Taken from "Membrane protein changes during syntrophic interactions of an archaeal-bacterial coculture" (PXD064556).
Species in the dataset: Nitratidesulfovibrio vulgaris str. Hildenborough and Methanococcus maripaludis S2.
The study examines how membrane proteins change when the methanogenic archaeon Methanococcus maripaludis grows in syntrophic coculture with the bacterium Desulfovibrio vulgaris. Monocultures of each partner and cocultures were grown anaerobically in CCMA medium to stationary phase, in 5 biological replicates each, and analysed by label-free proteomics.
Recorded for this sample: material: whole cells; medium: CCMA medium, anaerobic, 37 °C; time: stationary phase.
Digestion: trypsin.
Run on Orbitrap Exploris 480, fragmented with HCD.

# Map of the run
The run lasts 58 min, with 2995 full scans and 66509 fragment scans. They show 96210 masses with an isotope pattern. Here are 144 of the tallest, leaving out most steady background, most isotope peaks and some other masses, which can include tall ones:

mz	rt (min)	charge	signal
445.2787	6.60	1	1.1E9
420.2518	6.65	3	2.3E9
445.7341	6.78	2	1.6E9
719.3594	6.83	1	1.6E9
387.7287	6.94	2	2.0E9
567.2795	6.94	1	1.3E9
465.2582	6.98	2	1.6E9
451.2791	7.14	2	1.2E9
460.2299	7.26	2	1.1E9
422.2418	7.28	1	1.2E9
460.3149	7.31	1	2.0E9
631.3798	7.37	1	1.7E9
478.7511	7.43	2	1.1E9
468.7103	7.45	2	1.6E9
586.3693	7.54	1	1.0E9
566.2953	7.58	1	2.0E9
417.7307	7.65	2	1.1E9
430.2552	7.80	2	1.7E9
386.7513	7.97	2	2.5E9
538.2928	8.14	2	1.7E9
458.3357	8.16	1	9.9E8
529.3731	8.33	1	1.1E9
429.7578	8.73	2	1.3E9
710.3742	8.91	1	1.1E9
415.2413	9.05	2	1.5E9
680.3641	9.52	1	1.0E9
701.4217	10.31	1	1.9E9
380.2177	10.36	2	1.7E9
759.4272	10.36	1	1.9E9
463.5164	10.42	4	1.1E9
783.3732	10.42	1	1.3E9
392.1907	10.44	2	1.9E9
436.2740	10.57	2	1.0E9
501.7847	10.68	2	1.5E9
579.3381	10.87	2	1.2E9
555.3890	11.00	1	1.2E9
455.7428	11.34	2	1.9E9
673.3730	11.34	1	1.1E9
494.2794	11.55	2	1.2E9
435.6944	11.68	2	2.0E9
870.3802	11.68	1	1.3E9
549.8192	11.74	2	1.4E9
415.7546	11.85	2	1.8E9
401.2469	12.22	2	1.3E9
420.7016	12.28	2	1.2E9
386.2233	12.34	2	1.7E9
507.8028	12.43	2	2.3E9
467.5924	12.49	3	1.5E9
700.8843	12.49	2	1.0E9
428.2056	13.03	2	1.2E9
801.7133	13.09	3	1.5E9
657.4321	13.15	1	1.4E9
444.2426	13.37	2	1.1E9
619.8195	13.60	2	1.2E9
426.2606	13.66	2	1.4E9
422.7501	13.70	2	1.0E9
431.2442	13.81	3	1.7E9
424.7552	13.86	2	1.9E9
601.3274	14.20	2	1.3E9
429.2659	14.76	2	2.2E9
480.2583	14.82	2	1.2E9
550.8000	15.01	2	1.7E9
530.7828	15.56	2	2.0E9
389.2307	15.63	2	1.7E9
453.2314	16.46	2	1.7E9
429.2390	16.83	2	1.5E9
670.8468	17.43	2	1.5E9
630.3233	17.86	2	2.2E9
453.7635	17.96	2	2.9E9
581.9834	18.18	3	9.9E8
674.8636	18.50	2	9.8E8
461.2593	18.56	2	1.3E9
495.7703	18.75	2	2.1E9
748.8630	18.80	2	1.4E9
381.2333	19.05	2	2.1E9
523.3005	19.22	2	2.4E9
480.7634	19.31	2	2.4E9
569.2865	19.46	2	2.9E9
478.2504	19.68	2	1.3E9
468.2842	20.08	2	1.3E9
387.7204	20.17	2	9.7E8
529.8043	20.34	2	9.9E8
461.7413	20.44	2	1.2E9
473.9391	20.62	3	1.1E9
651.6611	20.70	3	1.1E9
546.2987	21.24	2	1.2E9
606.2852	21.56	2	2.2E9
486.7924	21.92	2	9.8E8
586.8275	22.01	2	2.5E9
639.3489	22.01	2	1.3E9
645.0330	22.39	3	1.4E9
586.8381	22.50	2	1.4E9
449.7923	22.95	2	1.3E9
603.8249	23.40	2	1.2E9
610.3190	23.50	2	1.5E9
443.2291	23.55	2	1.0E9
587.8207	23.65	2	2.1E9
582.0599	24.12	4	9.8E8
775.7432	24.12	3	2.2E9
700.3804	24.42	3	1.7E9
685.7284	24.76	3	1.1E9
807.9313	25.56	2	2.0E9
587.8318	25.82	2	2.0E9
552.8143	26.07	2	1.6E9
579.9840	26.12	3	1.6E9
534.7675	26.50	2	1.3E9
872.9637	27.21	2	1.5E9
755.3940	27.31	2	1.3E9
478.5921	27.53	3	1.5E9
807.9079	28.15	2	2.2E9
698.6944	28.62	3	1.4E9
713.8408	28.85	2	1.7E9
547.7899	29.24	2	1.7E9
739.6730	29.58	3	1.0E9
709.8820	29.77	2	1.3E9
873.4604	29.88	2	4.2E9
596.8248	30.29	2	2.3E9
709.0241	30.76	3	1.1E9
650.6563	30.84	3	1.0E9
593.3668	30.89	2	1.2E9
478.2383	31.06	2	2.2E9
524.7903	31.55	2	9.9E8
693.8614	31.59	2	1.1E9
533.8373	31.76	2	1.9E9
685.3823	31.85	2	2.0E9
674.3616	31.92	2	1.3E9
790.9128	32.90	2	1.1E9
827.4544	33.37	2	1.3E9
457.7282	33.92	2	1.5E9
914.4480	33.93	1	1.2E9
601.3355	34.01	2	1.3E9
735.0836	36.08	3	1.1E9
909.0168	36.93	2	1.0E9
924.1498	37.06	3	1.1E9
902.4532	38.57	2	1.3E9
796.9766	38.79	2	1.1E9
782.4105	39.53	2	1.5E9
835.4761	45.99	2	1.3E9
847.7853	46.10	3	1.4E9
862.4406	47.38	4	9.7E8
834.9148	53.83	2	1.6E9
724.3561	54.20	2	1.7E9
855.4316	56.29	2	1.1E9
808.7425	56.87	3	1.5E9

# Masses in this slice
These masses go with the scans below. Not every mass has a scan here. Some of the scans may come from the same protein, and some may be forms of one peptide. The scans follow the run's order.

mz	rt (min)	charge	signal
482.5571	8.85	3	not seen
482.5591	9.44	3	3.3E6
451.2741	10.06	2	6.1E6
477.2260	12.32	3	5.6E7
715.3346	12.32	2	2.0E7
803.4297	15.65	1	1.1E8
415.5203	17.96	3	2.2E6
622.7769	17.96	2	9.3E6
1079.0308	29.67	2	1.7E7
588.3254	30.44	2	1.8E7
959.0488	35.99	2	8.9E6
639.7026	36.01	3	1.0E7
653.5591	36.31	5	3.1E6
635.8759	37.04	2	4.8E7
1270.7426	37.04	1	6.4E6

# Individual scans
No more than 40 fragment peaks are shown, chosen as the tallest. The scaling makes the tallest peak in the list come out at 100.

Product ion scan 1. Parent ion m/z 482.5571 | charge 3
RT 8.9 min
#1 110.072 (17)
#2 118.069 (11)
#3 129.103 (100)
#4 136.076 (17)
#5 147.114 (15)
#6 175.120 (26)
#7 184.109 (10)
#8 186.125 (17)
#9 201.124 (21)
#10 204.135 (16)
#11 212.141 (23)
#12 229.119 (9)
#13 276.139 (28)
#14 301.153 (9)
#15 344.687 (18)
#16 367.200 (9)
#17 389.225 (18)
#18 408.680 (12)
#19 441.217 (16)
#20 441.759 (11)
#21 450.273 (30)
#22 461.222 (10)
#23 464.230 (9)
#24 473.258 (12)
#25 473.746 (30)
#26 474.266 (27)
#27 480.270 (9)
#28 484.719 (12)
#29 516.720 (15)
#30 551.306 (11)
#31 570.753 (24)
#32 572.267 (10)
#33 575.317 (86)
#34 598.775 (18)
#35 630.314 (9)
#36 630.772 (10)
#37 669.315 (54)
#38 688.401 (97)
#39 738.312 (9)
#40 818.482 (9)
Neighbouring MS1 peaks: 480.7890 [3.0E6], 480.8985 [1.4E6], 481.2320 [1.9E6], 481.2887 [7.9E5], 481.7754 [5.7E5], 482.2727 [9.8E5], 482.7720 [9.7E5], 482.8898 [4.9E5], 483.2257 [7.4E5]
Peptide call: GKDITDM[Oxidation]PMHER (0.99)
Ions assigned:
#1 110.072 (17) = Imm-H
#2 118.069 (11) = unassigned
#3 129.103 (100) = unassigned
#4 136.076 (17) = unassigned
#5 147.114 (15) = unassigned
#6 175.120 (26) = y1
#7 184.109 (10) = unassigned
#8 186.125 (17) = b2
#9 201.124 (21) = unassigned
#10 204.135 (16) = unassigned
#11 212.141 (23) = unassigned
#12 229.119 (9) = unassigned
#13 276.139 (28) = unassigned
#14 301.153 (9) = b3
#15 344.687 (18) = unassigned
#16 367.200 (9) = unassigned
#17 389.225 (18) = unassigned
#18 408.680 (12) = y6²⁺
#19 441.217 (16) = y3
#20 441.759 (11) = unassigned
#21 450.273 (30) = unassigned
#22 461.222 (10) = p-CH4SO³⁺
#23 464.230 (9) = unassigned
#24 473.258 (12) = unassigned
#25 473.746 (30) = unassigned
#26 474.266 (27) = unassigned
#27 480.270 (9) = unassigned
#28 484.719 (12) = y8-CH4SO²⁺
#29 516.720 (15) = y8²⁺
#30 551.306 (11) = unassigned
#31 570.753 (24) = unassigned
#32 572.267 (10) = y4
#33 575.317 (86) = unassigned
#34 598.775 (18) = y10-CH4SO²⁺
#35 630.314 (9) = b6
#36 630.772 (10) = y10²⁺
#37 669.315 (54) = y5
#38 688.401 (97) = unassigned
#39 738.312 (9) = unassigned
#40 818.482 (9) = unassigned

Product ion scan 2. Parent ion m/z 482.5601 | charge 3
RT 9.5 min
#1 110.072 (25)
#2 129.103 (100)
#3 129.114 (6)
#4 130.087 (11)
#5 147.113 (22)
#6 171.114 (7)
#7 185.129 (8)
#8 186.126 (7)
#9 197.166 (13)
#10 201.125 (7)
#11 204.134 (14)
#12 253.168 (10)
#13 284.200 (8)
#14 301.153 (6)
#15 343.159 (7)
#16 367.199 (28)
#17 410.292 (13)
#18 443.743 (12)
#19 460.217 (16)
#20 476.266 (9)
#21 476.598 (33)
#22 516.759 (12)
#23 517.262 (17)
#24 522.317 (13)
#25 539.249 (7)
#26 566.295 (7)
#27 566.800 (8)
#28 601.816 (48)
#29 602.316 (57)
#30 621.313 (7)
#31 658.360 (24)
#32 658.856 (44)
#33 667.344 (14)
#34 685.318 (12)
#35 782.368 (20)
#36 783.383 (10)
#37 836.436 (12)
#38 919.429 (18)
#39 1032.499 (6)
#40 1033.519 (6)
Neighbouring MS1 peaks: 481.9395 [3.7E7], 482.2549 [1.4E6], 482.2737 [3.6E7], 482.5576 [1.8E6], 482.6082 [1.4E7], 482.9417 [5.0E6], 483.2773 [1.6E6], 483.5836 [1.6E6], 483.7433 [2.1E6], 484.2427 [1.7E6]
Peptide call: GKDITDMPM[Oxidation]HER (0.90)
Ions assigned:
#1 110.072 (25) = Imm-H
#2 129.103 (100) = unassigned
#3 129.114 (6) = Imm-R
#4 130.087 (11) = unassigned
#5 147.113 (22) = unassigned
#6 171.114 (7) = unassigned
#7 185.129 (8) = unassigned
#8 186.126 (7) = b2
#9 197.166 (13) = unassigned
#10 201.125 (7) = unassigned
#11 204.134 (14) = unassigned
#12 253.168 (10) = unassigned
#13 284.200 (8) = unassigned
#14 301.153 (6) = b3
#15 343.159 (7) = y5²⁺
#16 367.199 (28) = unassigned
#17 410.292 (13) = unassigned
#18 443.743 (12) = unassigned
#19 460.217 (16) = unassigned
#20 476.266 (9) = unassigned
#21 476.598 (33) = unassigned
#22 516.759 (12) = unassigned
#23 517.262 (17) = unassigned
#24 522.317 (13) = unassigned
#25 539.249 (7) = unassigned
#26 566.295 (7) = unassigned
#27 566.800 (8) = unassigned
#28 601.816 (48) = unassigned
#29 602.316 (57) = unassigned
#30 621.313 (7) = y5-CH4SO
#31 658.360 (24) = unassigned
#32 658.856 (44) = unassigned
#33 667.344 (14) = unassigned
#34 685.318 (12) = y5
#35 782.368 (20) = unassigned
#36 783.383 (10) = unassigned
#37 836.436 (12) = unassigned
#38 919.429 (18) = unassigned
#39 1032.499 (6) = unassigned
#40 1033.519 (6) = unassigned

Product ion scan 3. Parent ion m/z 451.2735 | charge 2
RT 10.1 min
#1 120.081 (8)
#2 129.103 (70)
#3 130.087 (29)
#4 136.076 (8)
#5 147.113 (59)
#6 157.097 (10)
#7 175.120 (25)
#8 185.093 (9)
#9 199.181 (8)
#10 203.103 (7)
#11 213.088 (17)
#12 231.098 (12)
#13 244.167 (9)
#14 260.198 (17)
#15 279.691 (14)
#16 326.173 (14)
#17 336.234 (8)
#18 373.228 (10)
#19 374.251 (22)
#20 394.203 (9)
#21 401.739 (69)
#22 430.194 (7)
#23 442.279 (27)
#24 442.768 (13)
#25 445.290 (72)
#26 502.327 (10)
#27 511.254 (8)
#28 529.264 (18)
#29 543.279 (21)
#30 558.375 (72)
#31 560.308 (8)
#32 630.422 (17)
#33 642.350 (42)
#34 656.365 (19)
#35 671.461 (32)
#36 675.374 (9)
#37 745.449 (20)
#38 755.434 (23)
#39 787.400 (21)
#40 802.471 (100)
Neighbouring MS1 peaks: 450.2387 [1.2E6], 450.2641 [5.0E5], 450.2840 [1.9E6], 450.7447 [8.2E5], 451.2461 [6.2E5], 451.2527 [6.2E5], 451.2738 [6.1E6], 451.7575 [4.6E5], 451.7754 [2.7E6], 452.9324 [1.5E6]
Peptide call: VGDKEILK (0.99)
Ions assigned:
#1 120.081 (8) = unassigned
#2 129.103 (70) = a2
#3 130.087 (29) = y1-NH3
#4 136.076 (8) = unassigned
#5 147.113 (59) = y1
#6 157.097 (10) = b2
#7 175.120 (25) = unassigned
#8 185.093 (9) = unassigned
#9 199.181 (8) = unassigned
#10 203.103 (7) = unassigned
#11 213.088 (17) = unassigned
#12 231.098 (12) = unassigned
#13 244.167 (9) = unassigned
#14 260.198 (17) = y2
#15 279.691 (14) = unassigned
#16 326.173 (14) = unassigned
#17 336.234 (8) = unassigned
#18 373.228 (10) = y6²⁺
#19 374.251 (22) = unassigned
#20 394.203 (9) = unassigned
#21 401.739 (69) = y7²⁺
#22 430.194 (7) = int(GDKE)
#23 442.279 (27) = unassigned
#24 442.768 (13) = unassigned
#25 445.290 (72) = unassigned
#26 502.327 (10) = y4
#27 511.254 (8) = b5-H2O
#28 529.264 (18) = b5
#29 543.279 (21) = unassigned
#30 558.375 (72) = unassigned
#31 560.308 (8) = unassigned
#32 630.422 (17) = y5
#33 642.350 (42) = b6
#34 656.365 (19) = unassigned
#35 671.461 (32) = unassigned
#36 675.374 (9) = unassigned
#37 745.449 (20) = y6
#38 755.434 (23) = b7
#39 787.400 (21) = unassigned
#40 802.471 (100) = y7
Further peaks fit a co-eluting peptide: ETILAAKR (2+), giving y1 175.120, b2 231.098, y3 374.251, y4 445.290, y5 558.375, y6 671.461

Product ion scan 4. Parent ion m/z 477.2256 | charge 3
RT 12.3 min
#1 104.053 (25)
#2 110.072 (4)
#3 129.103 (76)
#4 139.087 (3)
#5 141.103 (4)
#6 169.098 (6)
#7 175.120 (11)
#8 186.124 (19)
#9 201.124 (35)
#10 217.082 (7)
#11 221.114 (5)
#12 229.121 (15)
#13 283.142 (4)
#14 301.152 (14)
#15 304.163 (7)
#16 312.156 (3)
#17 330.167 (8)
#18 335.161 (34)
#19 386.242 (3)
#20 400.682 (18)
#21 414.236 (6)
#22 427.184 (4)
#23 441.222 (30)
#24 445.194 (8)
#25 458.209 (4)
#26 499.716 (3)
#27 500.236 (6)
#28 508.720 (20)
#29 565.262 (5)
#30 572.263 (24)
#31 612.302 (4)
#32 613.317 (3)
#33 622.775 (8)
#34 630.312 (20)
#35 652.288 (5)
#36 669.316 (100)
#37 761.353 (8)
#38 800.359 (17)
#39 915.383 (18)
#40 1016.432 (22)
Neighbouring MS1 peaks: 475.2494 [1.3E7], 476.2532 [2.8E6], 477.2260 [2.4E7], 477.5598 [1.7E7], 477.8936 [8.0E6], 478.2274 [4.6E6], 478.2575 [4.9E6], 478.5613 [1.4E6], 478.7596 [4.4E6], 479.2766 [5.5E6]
Relative to scan 1, the neutral mass is about 15.99 Da lighter. Recurring here: scan 1's b2, b3, b6, y1, y3, y4 and y5. Shifted by that mass, divided by the ion's charge: scan 1's y6²⁺ to 400.682, y8²⁺ to 508.720, y10²⁺ to 622.775.
Peptide call: GKDITDMPMHER (0.99)
Ions assigned:
#1 104.053 (25) = Imm-M
#2 110.072 (4) = Imm-H
#3 129.103 (76) = unassigned
#4 139.087 (3) = unassigned
#5 141.103 (4) = unassigned
#6 169.098 (6) = b2-NH3
#7 175.120 (11) = y1
#8 186.124 (19) = b2
#9 201.124 (35) = int(DI-CO)
#10 217.082 (7) = int(TD)
#11 221.114 (5) = y3²⁺
#12 229.121 (15) = int(DI)
#13 283.142 (4) = b3-H2O
#14 301.152 (14) = b3
#15 304.163 (7) = y2
#16 312.156 (3) = int(DIT-H2O)
#17 330.167 (8) = int(DIT)
#18 335.161 (34) = y5²⁺
#19 386.242 (3) = a4
#20 400.682 (18) = y6²⁺
#21 414.236 (6) = b4
#22 427.184 (4) = unassigned
#23 441.222 (30) = y3
#24 445.194 (8) = int(DITD)
#25 458.209 (4) = unassigned
#26 499.716 (3) = y8-H2O²⁺
#27 500.236 (6) = unassigned
#28 508.720 (20) = y8²⁺
#29 565.262 (5) = y9²⁺
#30 572.263 (24) = y4
#31 612.302 (4) = b6-H2O
#32 613.317 (3) = unassigned
#33 622.775 (8) = y10²⁺
#34 630.312 (20) = b6
#35 652.288 (5) = y5-NH3
#36 669.316 (100) = y5
#37 761.353 (8) = b7
#38 800.359 (17) = y6
#39 915.383 (18) = y7
#40 1016.432 (22) = y8

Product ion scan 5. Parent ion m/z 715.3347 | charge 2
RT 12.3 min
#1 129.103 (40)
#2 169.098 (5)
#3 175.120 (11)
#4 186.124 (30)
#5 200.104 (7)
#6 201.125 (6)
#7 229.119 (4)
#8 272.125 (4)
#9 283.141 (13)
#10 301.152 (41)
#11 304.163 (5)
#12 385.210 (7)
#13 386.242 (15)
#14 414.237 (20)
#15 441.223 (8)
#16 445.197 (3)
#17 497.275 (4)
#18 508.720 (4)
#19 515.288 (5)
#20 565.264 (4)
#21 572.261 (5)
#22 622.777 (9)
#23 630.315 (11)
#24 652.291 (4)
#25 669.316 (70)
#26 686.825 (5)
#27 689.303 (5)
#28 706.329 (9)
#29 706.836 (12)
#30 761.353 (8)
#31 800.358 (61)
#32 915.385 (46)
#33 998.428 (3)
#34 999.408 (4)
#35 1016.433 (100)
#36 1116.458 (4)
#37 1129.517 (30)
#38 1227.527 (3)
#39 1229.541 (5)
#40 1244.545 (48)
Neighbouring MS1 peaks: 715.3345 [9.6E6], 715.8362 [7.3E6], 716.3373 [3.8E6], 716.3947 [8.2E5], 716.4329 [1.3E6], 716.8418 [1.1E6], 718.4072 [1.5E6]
The same neutral mass as scan 4, at another charge and at about the same time. The peaks in common include scan 4's y4, y5, y6, y7, y8, y8²⁺, y9²⁺ and y10²⁺.
Peptide call: GKDITDMPMHER (0.99)
Ions assigned:
#1 129.103 (40) = unassigned
#2 169.098 (5) = b2-NH3
#3 175.120 (11) = y1
#4 186.124 (30) = b2
#5 200.104 (7) = unassigned
#6 201.125 (6) = int(DI-CO)
#7 229.119 (4) = int(DI)
#8 272.125 (4) = unassigned
#9 283.141 (13) = b3-H2O
#10 301.152 (41) = b3
#11 304.163 (5) = y2
#12 385.210 (7) = unassigned
#13 386.242 (15) = a4
#14 414.237 (20) = b4
#15 441.223 (8) = y3
#16 445.197 (3) = int(DITD)
#17 497.275 (4) = b5-H2O
#18 508.720 (4) = y8²⁺
#19 515.288 (5) = b5
#20 565.264 (4) = y9²⁺
#21 572.261 (5) = y4
#22 622.777 (9) = y10²⁺
#23 630.315 (11) = b6
#24 652.291 (4) = y5-NH3
#25 669.316 (70) = y5
#26 686.825 (5) = y11²⁺
#27 689.303 (5) = unassigned
#28 706.329 (9) = p-H2O²⁺
#29 706.836 (12) = p-H2O²⁺ M+1
#30 761.353 (8) = b7
#31 800.358 (61) = y6
#32 915.385 (46) = y7
#33 998.428 (3) = y8-H2O
#34 999.408 (4) = y8-NH3
#35 1016.433 (100) = y8
#36 1116.458 (4) = unassigned
#37 1129.517 (30) = y9
#38 1227.527 (3) = y10-NH3
#39 1229.541 (5) = unassigned
#40 1244.545 (48) = y10

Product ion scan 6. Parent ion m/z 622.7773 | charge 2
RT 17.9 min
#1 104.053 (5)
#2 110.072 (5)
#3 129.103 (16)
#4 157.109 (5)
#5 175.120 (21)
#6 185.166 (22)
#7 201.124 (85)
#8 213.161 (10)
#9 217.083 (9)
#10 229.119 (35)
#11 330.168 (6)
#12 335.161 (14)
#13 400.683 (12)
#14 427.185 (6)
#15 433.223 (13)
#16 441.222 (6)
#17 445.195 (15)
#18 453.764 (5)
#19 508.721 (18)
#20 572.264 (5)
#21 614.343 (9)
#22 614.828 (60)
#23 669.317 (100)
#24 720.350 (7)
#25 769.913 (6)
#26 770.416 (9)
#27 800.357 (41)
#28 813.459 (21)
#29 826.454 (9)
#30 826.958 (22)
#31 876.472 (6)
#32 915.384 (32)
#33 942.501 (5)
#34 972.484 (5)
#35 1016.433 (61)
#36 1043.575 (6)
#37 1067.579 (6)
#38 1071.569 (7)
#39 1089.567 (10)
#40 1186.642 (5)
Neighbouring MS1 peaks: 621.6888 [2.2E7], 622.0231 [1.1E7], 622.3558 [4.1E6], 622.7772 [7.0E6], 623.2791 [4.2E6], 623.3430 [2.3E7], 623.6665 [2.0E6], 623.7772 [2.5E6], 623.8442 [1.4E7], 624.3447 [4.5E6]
Compared with scan 5, the neutral mass is about 185.11 Da lighter. Recurring here: that scan's y1, y3, y4, y5, y6, y7, y8 and y8²⁺. Moved by the same mass: that scan's b4 to 229.119 (b2 here), b5 to 330.168 (b3 here), b6 to 445.195 (b4 here).
Peptide call: DITDMPMHER (0.99)
Ions assigned:
#1 104.053 (5) = Imm-M
#2 110.072 (5) = Imm-H
#3 129.103 (16) = unassigned
#4 157.109 (5) = y1-H2O
#5 175.120 (21) = y1
#6 185.166 (22) = unassigned
#7 201.124 (85) = a2
#8 213.161 (10) = unassigned
#9 217.083 (9) = int(TD)
#10 229.119 (35) = b2
#11 330.168 (6) = b3
#12 335.161 (14) = y5²⁺
#13 400.683 (12) = y6²⁺
#14 427.185 (6) = b4-H2O
#15 433.223 (13) = unassigned
#16 441.222 (6) = y3
#17 445.195 (15) = b4
#18 453.764 (5) = unassigned
#19 508.721 (18) = y8²⁺
#20 572.264 (5) = y4
#21 614.343 (9) = unassigned
#22 614.828 (60) = unassigned
#23 669.317 (100) = y5
#24 720.350 (7) = unassigned
#25 769.913 (6) = unassigned
#26 770.416 (9) = unassigned
#27 800.357 (41) = y6
#28 813.459 (21) = unassigned
#29 826.454 (9) = unassigned
#30 826.958 (22) = unassigned
#31 876.472 (6) = unassigned
#32 915.384 (32) = y7
#33 942.501 (5) = unassigned
#34 972.484 (5) = unassigned
#35 1016.433 (61) = y8
#36 1043.575 (6) = unassigned
#37 1067.579 (6) = unassigned
#38 1071.569 (7) = unassigned
#39 1089.567 (10) = unassigned
#40 1186.642 (5) = unassigned
Further peaks fit a co-eluting peptide: RFEPNLQSVR (2+), giving b3 433.223, y7 813.459, y8 942.501, b9 1071.569, y9 1089.567

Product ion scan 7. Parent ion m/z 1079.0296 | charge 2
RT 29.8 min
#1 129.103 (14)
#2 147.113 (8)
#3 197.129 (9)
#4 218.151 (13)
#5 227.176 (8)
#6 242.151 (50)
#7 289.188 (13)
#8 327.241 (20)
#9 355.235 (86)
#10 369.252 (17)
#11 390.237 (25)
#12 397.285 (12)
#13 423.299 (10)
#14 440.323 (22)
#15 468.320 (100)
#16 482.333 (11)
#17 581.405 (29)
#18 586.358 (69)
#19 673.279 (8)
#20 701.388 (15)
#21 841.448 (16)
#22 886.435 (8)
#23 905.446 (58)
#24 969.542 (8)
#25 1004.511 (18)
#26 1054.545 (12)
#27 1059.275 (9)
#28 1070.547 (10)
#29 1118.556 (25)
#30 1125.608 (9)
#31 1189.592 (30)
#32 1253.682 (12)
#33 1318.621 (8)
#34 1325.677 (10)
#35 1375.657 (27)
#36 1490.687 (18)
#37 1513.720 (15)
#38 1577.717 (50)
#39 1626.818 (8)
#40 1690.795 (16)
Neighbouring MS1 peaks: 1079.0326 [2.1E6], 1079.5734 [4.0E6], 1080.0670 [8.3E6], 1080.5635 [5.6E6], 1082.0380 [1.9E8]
Peptide call: unassigned
Seems to contain ions of: AAVILISDGEANVGM[Oxidation]DPVTAAK (2+), giving y1 147.113, y2 218.151, b3 242.151, y3 289.188, b4 355.235, y4 390.237, b5 468.320, b6 581.405, y6 586.358, y7 701.388, y9 905.446, y10 1004.511, y11 1118.556, y12 1189.592, y14 1375.657, y15 1490.687, y16 1577.717, y17 1690.795

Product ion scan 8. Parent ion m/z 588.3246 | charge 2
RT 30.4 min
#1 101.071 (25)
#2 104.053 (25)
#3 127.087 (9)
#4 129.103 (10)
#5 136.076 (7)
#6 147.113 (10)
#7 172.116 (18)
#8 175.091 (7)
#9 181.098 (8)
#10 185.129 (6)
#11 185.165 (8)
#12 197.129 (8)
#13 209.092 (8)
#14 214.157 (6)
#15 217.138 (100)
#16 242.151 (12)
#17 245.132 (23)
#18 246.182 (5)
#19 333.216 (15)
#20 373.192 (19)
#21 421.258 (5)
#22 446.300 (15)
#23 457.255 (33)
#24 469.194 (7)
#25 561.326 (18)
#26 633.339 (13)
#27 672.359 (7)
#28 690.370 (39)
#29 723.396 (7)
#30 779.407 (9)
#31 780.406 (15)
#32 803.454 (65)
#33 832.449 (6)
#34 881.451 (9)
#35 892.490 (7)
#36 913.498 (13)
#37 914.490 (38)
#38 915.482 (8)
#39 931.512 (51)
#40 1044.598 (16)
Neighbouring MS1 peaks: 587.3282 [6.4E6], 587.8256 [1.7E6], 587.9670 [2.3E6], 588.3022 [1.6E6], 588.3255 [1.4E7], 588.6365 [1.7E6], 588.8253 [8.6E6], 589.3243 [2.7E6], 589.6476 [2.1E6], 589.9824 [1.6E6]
Peptide call: MLQIEDLSVK (0.99)
Ions assigned:
#1 101.071 (25) = Imm-Q
#2 104.053 (25) = Imm-M
#3 127.087 (9) = unassigned
#4 129.103 (10) = y1-H2O
#5 136.076 (7) = unassigned
#6 147.113 (10) = y1
#7 172.116 (18) = unassigned
#8 175.091 (7) = unassigned
#9 181.098 (8) = unassigned
#10 185.129 (6) = unassigned
#11 185.165 (8) = unassigned
#12 197.129 (8) = unassigned
#13 209.092 (8) = unassigned
#14 214.157 (6) = int(LQ-CO)
#15 217.138 (100) = a2
#16 242.151 (12) = int(LQ)
#17 245.132 (23) = b2
#18 246.182 (5) = y2
#19 333.216 (15) = y3
#20 373.192 (19) = b3
#21 421.258 (5) = unassigned
#22 446.300 (15) = y4
#23 457.255 (33) = y8-H2O²⁺
#24 469.194 (7) = unassigned
#25 561.326 (18) = y5
#26 633.339 (13) = unassigned
#27 672.359 (7) = y6-H2O
#28 690.370 (39) = y6
#29 723.396 (7) = unassigned
#30 779.407 (9) = unassigned
#31 780.406 (15) = unassigned
#32 803.454 (65) = y7
#33 832.449 (6) = unassigned
#34 881.451 (9) = unassigned
#35 892.490 (7) = unassigned
#36 913.498 (13) = y8-H2O
#37 914.490 (38) = y8-NH3
#38 915.482 (8) = unassigned
#39 931.512 (51) = y8
#40 1044.598 (16) = y9

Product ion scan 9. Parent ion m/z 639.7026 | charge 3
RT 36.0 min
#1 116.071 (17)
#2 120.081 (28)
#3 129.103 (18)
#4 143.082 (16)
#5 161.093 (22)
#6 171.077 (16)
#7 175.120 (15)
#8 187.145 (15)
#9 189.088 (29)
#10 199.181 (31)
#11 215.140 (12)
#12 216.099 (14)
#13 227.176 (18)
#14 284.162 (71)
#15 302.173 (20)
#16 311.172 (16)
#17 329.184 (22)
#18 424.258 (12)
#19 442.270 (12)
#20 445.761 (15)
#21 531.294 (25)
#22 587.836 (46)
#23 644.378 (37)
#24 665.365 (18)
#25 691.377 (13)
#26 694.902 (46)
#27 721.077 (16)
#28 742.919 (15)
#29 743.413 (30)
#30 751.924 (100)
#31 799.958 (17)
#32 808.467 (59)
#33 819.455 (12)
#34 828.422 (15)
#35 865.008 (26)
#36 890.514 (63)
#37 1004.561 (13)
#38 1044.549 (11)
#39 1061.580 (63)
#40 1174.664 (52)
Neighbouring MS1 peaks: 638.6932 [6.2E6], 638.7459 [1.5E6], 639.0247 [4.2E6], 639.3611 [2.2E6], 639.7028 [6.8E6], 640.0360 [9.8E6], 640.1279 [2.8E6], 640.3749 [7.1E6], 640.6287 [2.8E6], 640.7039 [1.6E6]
Peptide call: STLLNTILGNPKYEVVR (0.99)
Ions assigned:
#1 116.071 (17) = unassigned
#2 120.081 (28) = unassigned
#3 129.103 (18) = unassigned
#4 143.082 (16) = unassigned
#5 161.093 (22) = a2
#6 171.077 (16) = b2-H2O
#7 175.120 (15) = y1
#8 187.145 (15) = int(TL-CO)
#9 189.088 (29) = b2
#10 199.181 (31) = int(LL-CO)
#11 215.140 (12) = int(TL)
#12 216.099 (14) = int(NT)
#13 227.176 (18) = int(LL)
#14 284.162 (71) = b3-H2O
#15 302.173 (20) = b3
#16 311.172 (16) = int(LNT-H2O)
#17 329.184 (22) = int(LNT)
#18 424.258 (12) = unassigned
#19 442.270 (12) = int(TLLN)
#20 445.761 (15) = y7²⁺
#21 531.294 (25) = y9²⁺
#22 587.836 (46) = y10²⁺
#23 644.378 (37) = y11²⁺
#24 665.365 (18) = y5
#25 691.377 (13) = unassigned
#26 694.902 (46) = y12²⁺
#27 721.077 (16) = unassigned
#28 742.919 (15) = y13-H2O²⁺
#29 743.413 (30) = y13-NH3²⁺
#30 751.924 (100) = y13²⁺
#31 799.958 (17) = y14-NH3²⁺
#32 808.467 (59) = y14²⁺
#33 819.455 (12) = unassigned
#34 828.422 (15) = unassigned
#35 865.008 (26) = y15²⁺
#36 890.514 (63) = y7
#37 1004.561 (13) = y8
#38 1044.549 (11) = y9-NH3
#39 1061.580 (63) = y9
#40 1174.664 (52) = y10

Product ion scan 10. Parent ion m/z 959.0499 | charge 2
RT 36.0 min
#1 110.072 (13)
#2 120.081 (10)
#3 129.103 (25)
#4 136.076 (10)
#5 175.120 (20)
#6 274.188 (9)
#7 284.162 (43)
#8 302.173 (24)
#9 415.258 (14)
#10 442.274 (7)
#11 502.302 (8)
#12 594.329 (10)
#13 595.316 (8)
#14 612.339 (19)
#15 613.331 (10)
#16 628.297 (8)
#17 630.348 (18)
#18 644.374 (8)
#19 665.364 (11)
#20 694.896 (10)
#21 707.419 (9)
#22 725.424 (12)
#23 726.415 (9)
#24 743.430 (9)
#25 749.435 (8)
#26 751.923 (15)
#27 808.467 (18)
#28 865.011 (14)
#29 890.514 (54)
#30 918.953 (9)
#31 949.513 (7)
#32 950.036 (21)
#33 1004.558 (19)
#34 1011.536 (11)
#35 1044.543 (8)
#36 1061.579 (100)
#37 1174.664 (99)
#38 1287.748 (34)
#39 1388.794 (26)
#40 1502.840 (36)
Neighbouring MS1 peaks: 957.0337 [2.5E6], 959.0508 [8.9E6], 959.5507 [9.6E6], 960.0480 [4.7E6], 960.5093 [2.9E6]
The same neutral mass as scan 9, in a different charge state and at about the same time. The peaks in common include scan 9's y8, y9, y10, y11²⁺, y12²⁺, y13²⁺, y14²⁺ and y15²⁺.
Peptide call: STLLNTILGNPKYEVVR (0.99)
Ions assigned:
#1 110.072 (13) = unassigned
#2 120.081 (10) = unassigned
#3 129.103 (25) = unassigned
#4 136.076 (10) = Imm-Y
#5 175.120 (20) = y1
#6 274.188 (9) = y2
#7 284.162 (43) = b3-H2O
#8 302.173 (24) = b3
#9 415.258 (14) = b4
#10 442.274 (7) = unassigned
#11 502.302 (8) = y4
#12 594.329 (10) = unassigned
#13 595.316 (8) = unassigned
#14 612.339 (19) = b6-H2O
#15 613.331 (10) = unassigned
#16 628.297 (8) = unassigned
#17 630.348 (18) = b6
#18 644.374 (8) = y11²⁺
#19 665.364 (11) = y5
#20 694.896 (10) = y12²⁺
#21 707.419 (9) = unassigned
#22 725.424 (12) = b7-H2O
#23 726.415 (9) = unassigned
#24 743.430 (9) = b7
#25 749.435 (8) = unassigned
#26 751.923 (15) = y13²⁺
#27 808.467 (18) = y14²⁺
#28 865.011 (14) = y15²⁺
#29 890.514 (54) = y7
#30 918.953 (9) = unassigned
#31 949.513 (7) = unassigned
#32 950.036 (21) = p-H2O²⁺
#33 1004.558 (19) = y8
#34 1011.536 (11) = unassigned
#35 1044.543 (8) = y9-NH3
#36 1061.579 (100) = y9
#37 1174.664 (99) = y10
#38 1287.748 (34) = y11
#39 1388.794 (26) = y12
#40 1502.840 (36) = y13

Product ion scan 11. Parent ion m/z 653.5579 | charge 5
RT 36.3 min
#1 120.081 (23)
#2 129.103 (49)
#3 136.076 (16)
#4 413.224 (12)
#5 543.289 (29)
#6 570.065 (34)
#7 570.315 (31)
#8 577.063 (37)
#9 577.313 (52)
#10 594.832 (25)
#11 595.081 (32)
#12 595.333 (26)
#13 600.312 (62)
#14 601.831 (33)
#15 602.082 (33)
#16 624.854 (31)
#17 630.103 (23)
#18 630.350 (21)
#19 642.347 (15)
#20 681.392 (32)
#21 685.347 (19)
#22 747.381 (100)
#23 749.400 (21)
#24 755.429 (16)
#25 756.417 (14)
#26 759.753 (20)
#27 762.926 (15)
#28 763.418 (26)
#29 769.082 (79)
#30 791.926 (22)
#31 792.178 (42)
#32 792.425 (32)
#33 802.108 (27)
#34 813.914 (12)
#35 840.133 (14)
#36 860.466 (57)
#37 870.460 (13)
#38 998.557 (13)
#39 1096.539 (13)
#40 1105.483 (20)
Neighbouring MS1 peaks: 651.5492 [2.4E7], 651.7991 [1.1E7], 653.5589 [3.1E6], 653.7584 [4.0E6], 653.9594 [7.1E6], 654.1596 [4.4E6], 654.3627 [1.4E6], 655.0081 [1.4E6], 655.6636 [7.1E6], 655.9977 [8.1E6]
Peptide call: VGDKEILKDIHLYIEKGESHVLFGPNGAGK (0.90)
Ions assigned:
#1 120.081 (23) = Imm-F
#2 129.103 (49) = a2
#3 136.076 (16) = Imm-Y
#4 413.224 (12) = unassigned
#5 543.289 (29) = y6
#6 570.065 (34) = unassigned
#7 570.315 (31) = unassigned
#8 577.063 (37) = unassigned
#9 577.313 (52) = unassigned
#10 594.832 (25) = unassigned
#11 595.081 (32) = unassigned
#12 595.333 (26) = unassigned
#13 600.312 (62) = y7
#14 601.831 (33) = unassigned
#15 602.082 (33) = unassigned
#16 624.854 (31) = b11²⁺
#17 630.103 (23) = unassigned
#18 630.350 (21) = unassigned
#19 642.347 (15) = b6
#20 681.392 (32) = b12²⁺
#21 685.347 (19) = y14²⁺
#22 747.381 (100) = y8
#23 749.400 (21) = y15²⁺
#24 755.429 (16) = b7
#25 756.417 (14) = unassigned
#26 759.753 (20) = unassigned
#27 762.926 (15) = b13²⁺
#28 763.418 (26) = unassigned
#29 769.082 (79) = b20³⁺
#30 791.926 (22) = unassigned
#31 792.178 (42) = unassigned
#32 792.425 (32) = unassigned
#33 802.108 (27) = b21³⁺
#34 813.914 (12) = y16²⁺
#35 840.133 (14) = unassigned
#36 860.466 (57) = y9
#37 870.460 (13) = y17²⁺
#38 998.557 (13) = b9
#39 1096.539 (13) = unassigned
#40 1105.483 (20) = unassigned

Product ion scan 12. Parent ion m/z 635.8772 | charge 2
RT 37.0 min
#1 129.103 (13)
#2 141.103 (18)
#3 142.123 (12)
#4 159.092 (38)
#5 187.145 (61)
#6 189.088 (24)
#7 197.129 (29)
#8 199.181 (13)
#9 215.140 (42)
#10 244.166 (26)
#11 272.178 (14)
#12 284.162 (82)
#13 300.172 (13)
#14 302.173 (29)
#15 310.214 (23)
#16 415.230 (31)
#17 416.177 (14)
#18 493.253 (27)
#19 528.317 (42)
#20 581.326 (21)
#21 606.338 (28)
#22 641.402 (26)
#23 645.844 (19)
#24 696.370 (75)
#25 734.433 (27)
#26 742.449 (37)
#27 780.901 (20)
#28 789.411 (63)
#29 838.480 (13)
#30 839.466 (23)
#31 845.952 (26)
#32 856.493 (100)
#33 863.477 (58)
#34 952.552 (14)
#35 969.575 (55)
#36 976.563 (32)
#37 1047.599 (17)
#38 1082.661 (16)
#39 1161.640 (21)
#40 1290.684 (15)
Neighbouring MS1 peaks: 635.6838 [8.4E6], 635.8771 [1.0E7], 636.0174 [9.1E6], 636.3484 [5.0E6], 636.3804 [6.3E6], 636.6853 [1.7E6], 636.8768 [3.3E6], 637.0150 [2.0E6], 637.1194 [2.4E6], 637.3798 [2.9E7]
Relative to scan 10, the neutral mass is about 646.35 Da lighter. Shared peaks include scan 10's b3. Moved by the same mass: scan 10's y7 to 244.166 (y2 here), y9 to 415.230 (y4 here), y10 to 528.317 (y5 here), y11 to 641.402 (y6 here), y12 to 742.449 (y7 here).
Peptide call: STLLNTILGNPK (0.99)
Ions assigned:
#1 129.103 (13) = y1-H2O
#2 141.103 (18) = unassigned
#3 142.123 (12) = unassigned
#4 159.092 (38) = unassigned
#5 187.145 (61) = unassigned
#6 189.088 (24) = b2
#7 197.129 (29) = unassigned
#8 199.181 (13) = unassigned
#9 215.140 (42) = unassigned
#10 244.166 (26) = y2
#11 272.178 (14) = unassigned
#12 284.162 (82) = b3-H2O
#13 300.172 (13) = unassigned
#14 302.173 (29) = b3
#15 310.214 (23) = unassigned
#16 415.230 (31) = y4
#17 416.177 (14) = unassigned
#18 493.253 (27) = unassigned
#19 528.317 (42) = y5
#20 581.326 (21) = unassigned
#21 606.338 (28) = unassigned
#22 641.402 (26) = y6
#23 645.844 (19) = unassigned
#24 696.370 (75) = unassigned
#25 734.433 (27) = unassigned
#26 742.449 (37) = y7
#27 780.901 (20) = unassigned
#28 789.411 (63) = unassigned
#29 838.480 (13) = y8-H2O
#30 839.466 (23) = y8-NH3
#31 845.952 (26) = unassigned
#32 856.493 (100) = y8
#33 863.477 (58) = unassigned
#34 952.552 (14) = y9-NH3
#35 969.575 (55) = y9
#36 976.563 (32) = unassigned
#37 1047.599 (17) = unassigned
#38 1082.661 (16) = y10
#39 1161.640 (21) = unassigned
#40 1290.684 (15) = unassigned
Further peaks fit a co-eluting peptide: LTLWTENAIEKINGRF (3+), giving b2 215.140, y4 493.253, y5 606.338, y6 734.433, y7 863.477, y8 976.563, y9 1047.599, y10 1161.640, y11 1290.684

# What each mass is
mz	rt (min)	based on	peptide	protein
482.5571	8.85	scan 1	GKDITDM[Oxidation]PMHER	ABC transporter ATP-binding protein (Q6LY25)
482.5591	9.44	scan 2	GKDITDMPM[Oxidation]HER	ABC transporter ATP-binding protein (Q6LY25)
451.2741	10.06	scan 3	VGDKEILK	ABC transporter ATP-binding protein (Q6LY25)
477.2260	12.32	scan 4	GKDITDMPMHER	ABC transporter ATP-binding protein (Q6LY25)
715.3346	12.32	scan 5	GKDITDMPMHER	ABC transporter ATP-binding protein (Q6LY25)
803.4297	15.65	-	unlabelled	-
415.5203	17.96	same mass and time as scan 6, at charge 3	DITDMPMHER	ABC transporter ATP-binding protein (Q6LY25)
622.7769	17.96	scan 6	DITDMPMHER	ABC transporter ATP-binding protein (Q6LY25)
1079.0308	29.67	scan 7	unlabelled	-
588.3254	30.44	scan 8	MLQIEDLSVK	ABC transporter ATP-binding protein (Q6LY25)
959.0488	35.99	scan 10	STLLNTILGNPKYEVVR	ABC transporter ATP-binding protein (Q6LY25)
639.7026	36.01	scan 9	STLLNTILGNPKYEVVR	ABC transporter ATP-binding protein (Q6LY25)
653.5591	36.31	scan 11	VGDKEILKDIHLYIEKGESHVLFGPNGAGK	ABC transporter ATP-binding protein (Q6LY25)
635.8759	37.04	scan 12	STLLNTILGNPK	ABC transporter ATP-binding protein (Q6LY25)
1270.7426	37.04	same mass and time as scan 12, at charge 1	STLLNTILGNPK	ABC transporter ATP-binding protein (Q6LY25)

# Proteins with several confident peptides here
- Scans 1, 2, 3, 4, 5, 6, 8, 9, 10, 11 and 12: 7 peptides of ABC transporter ATP-binding protein (MMP1168, Q6LY25, Methanococcus maripaludis). These scans cover residues 1-57 and 64-75 of its 248 residues.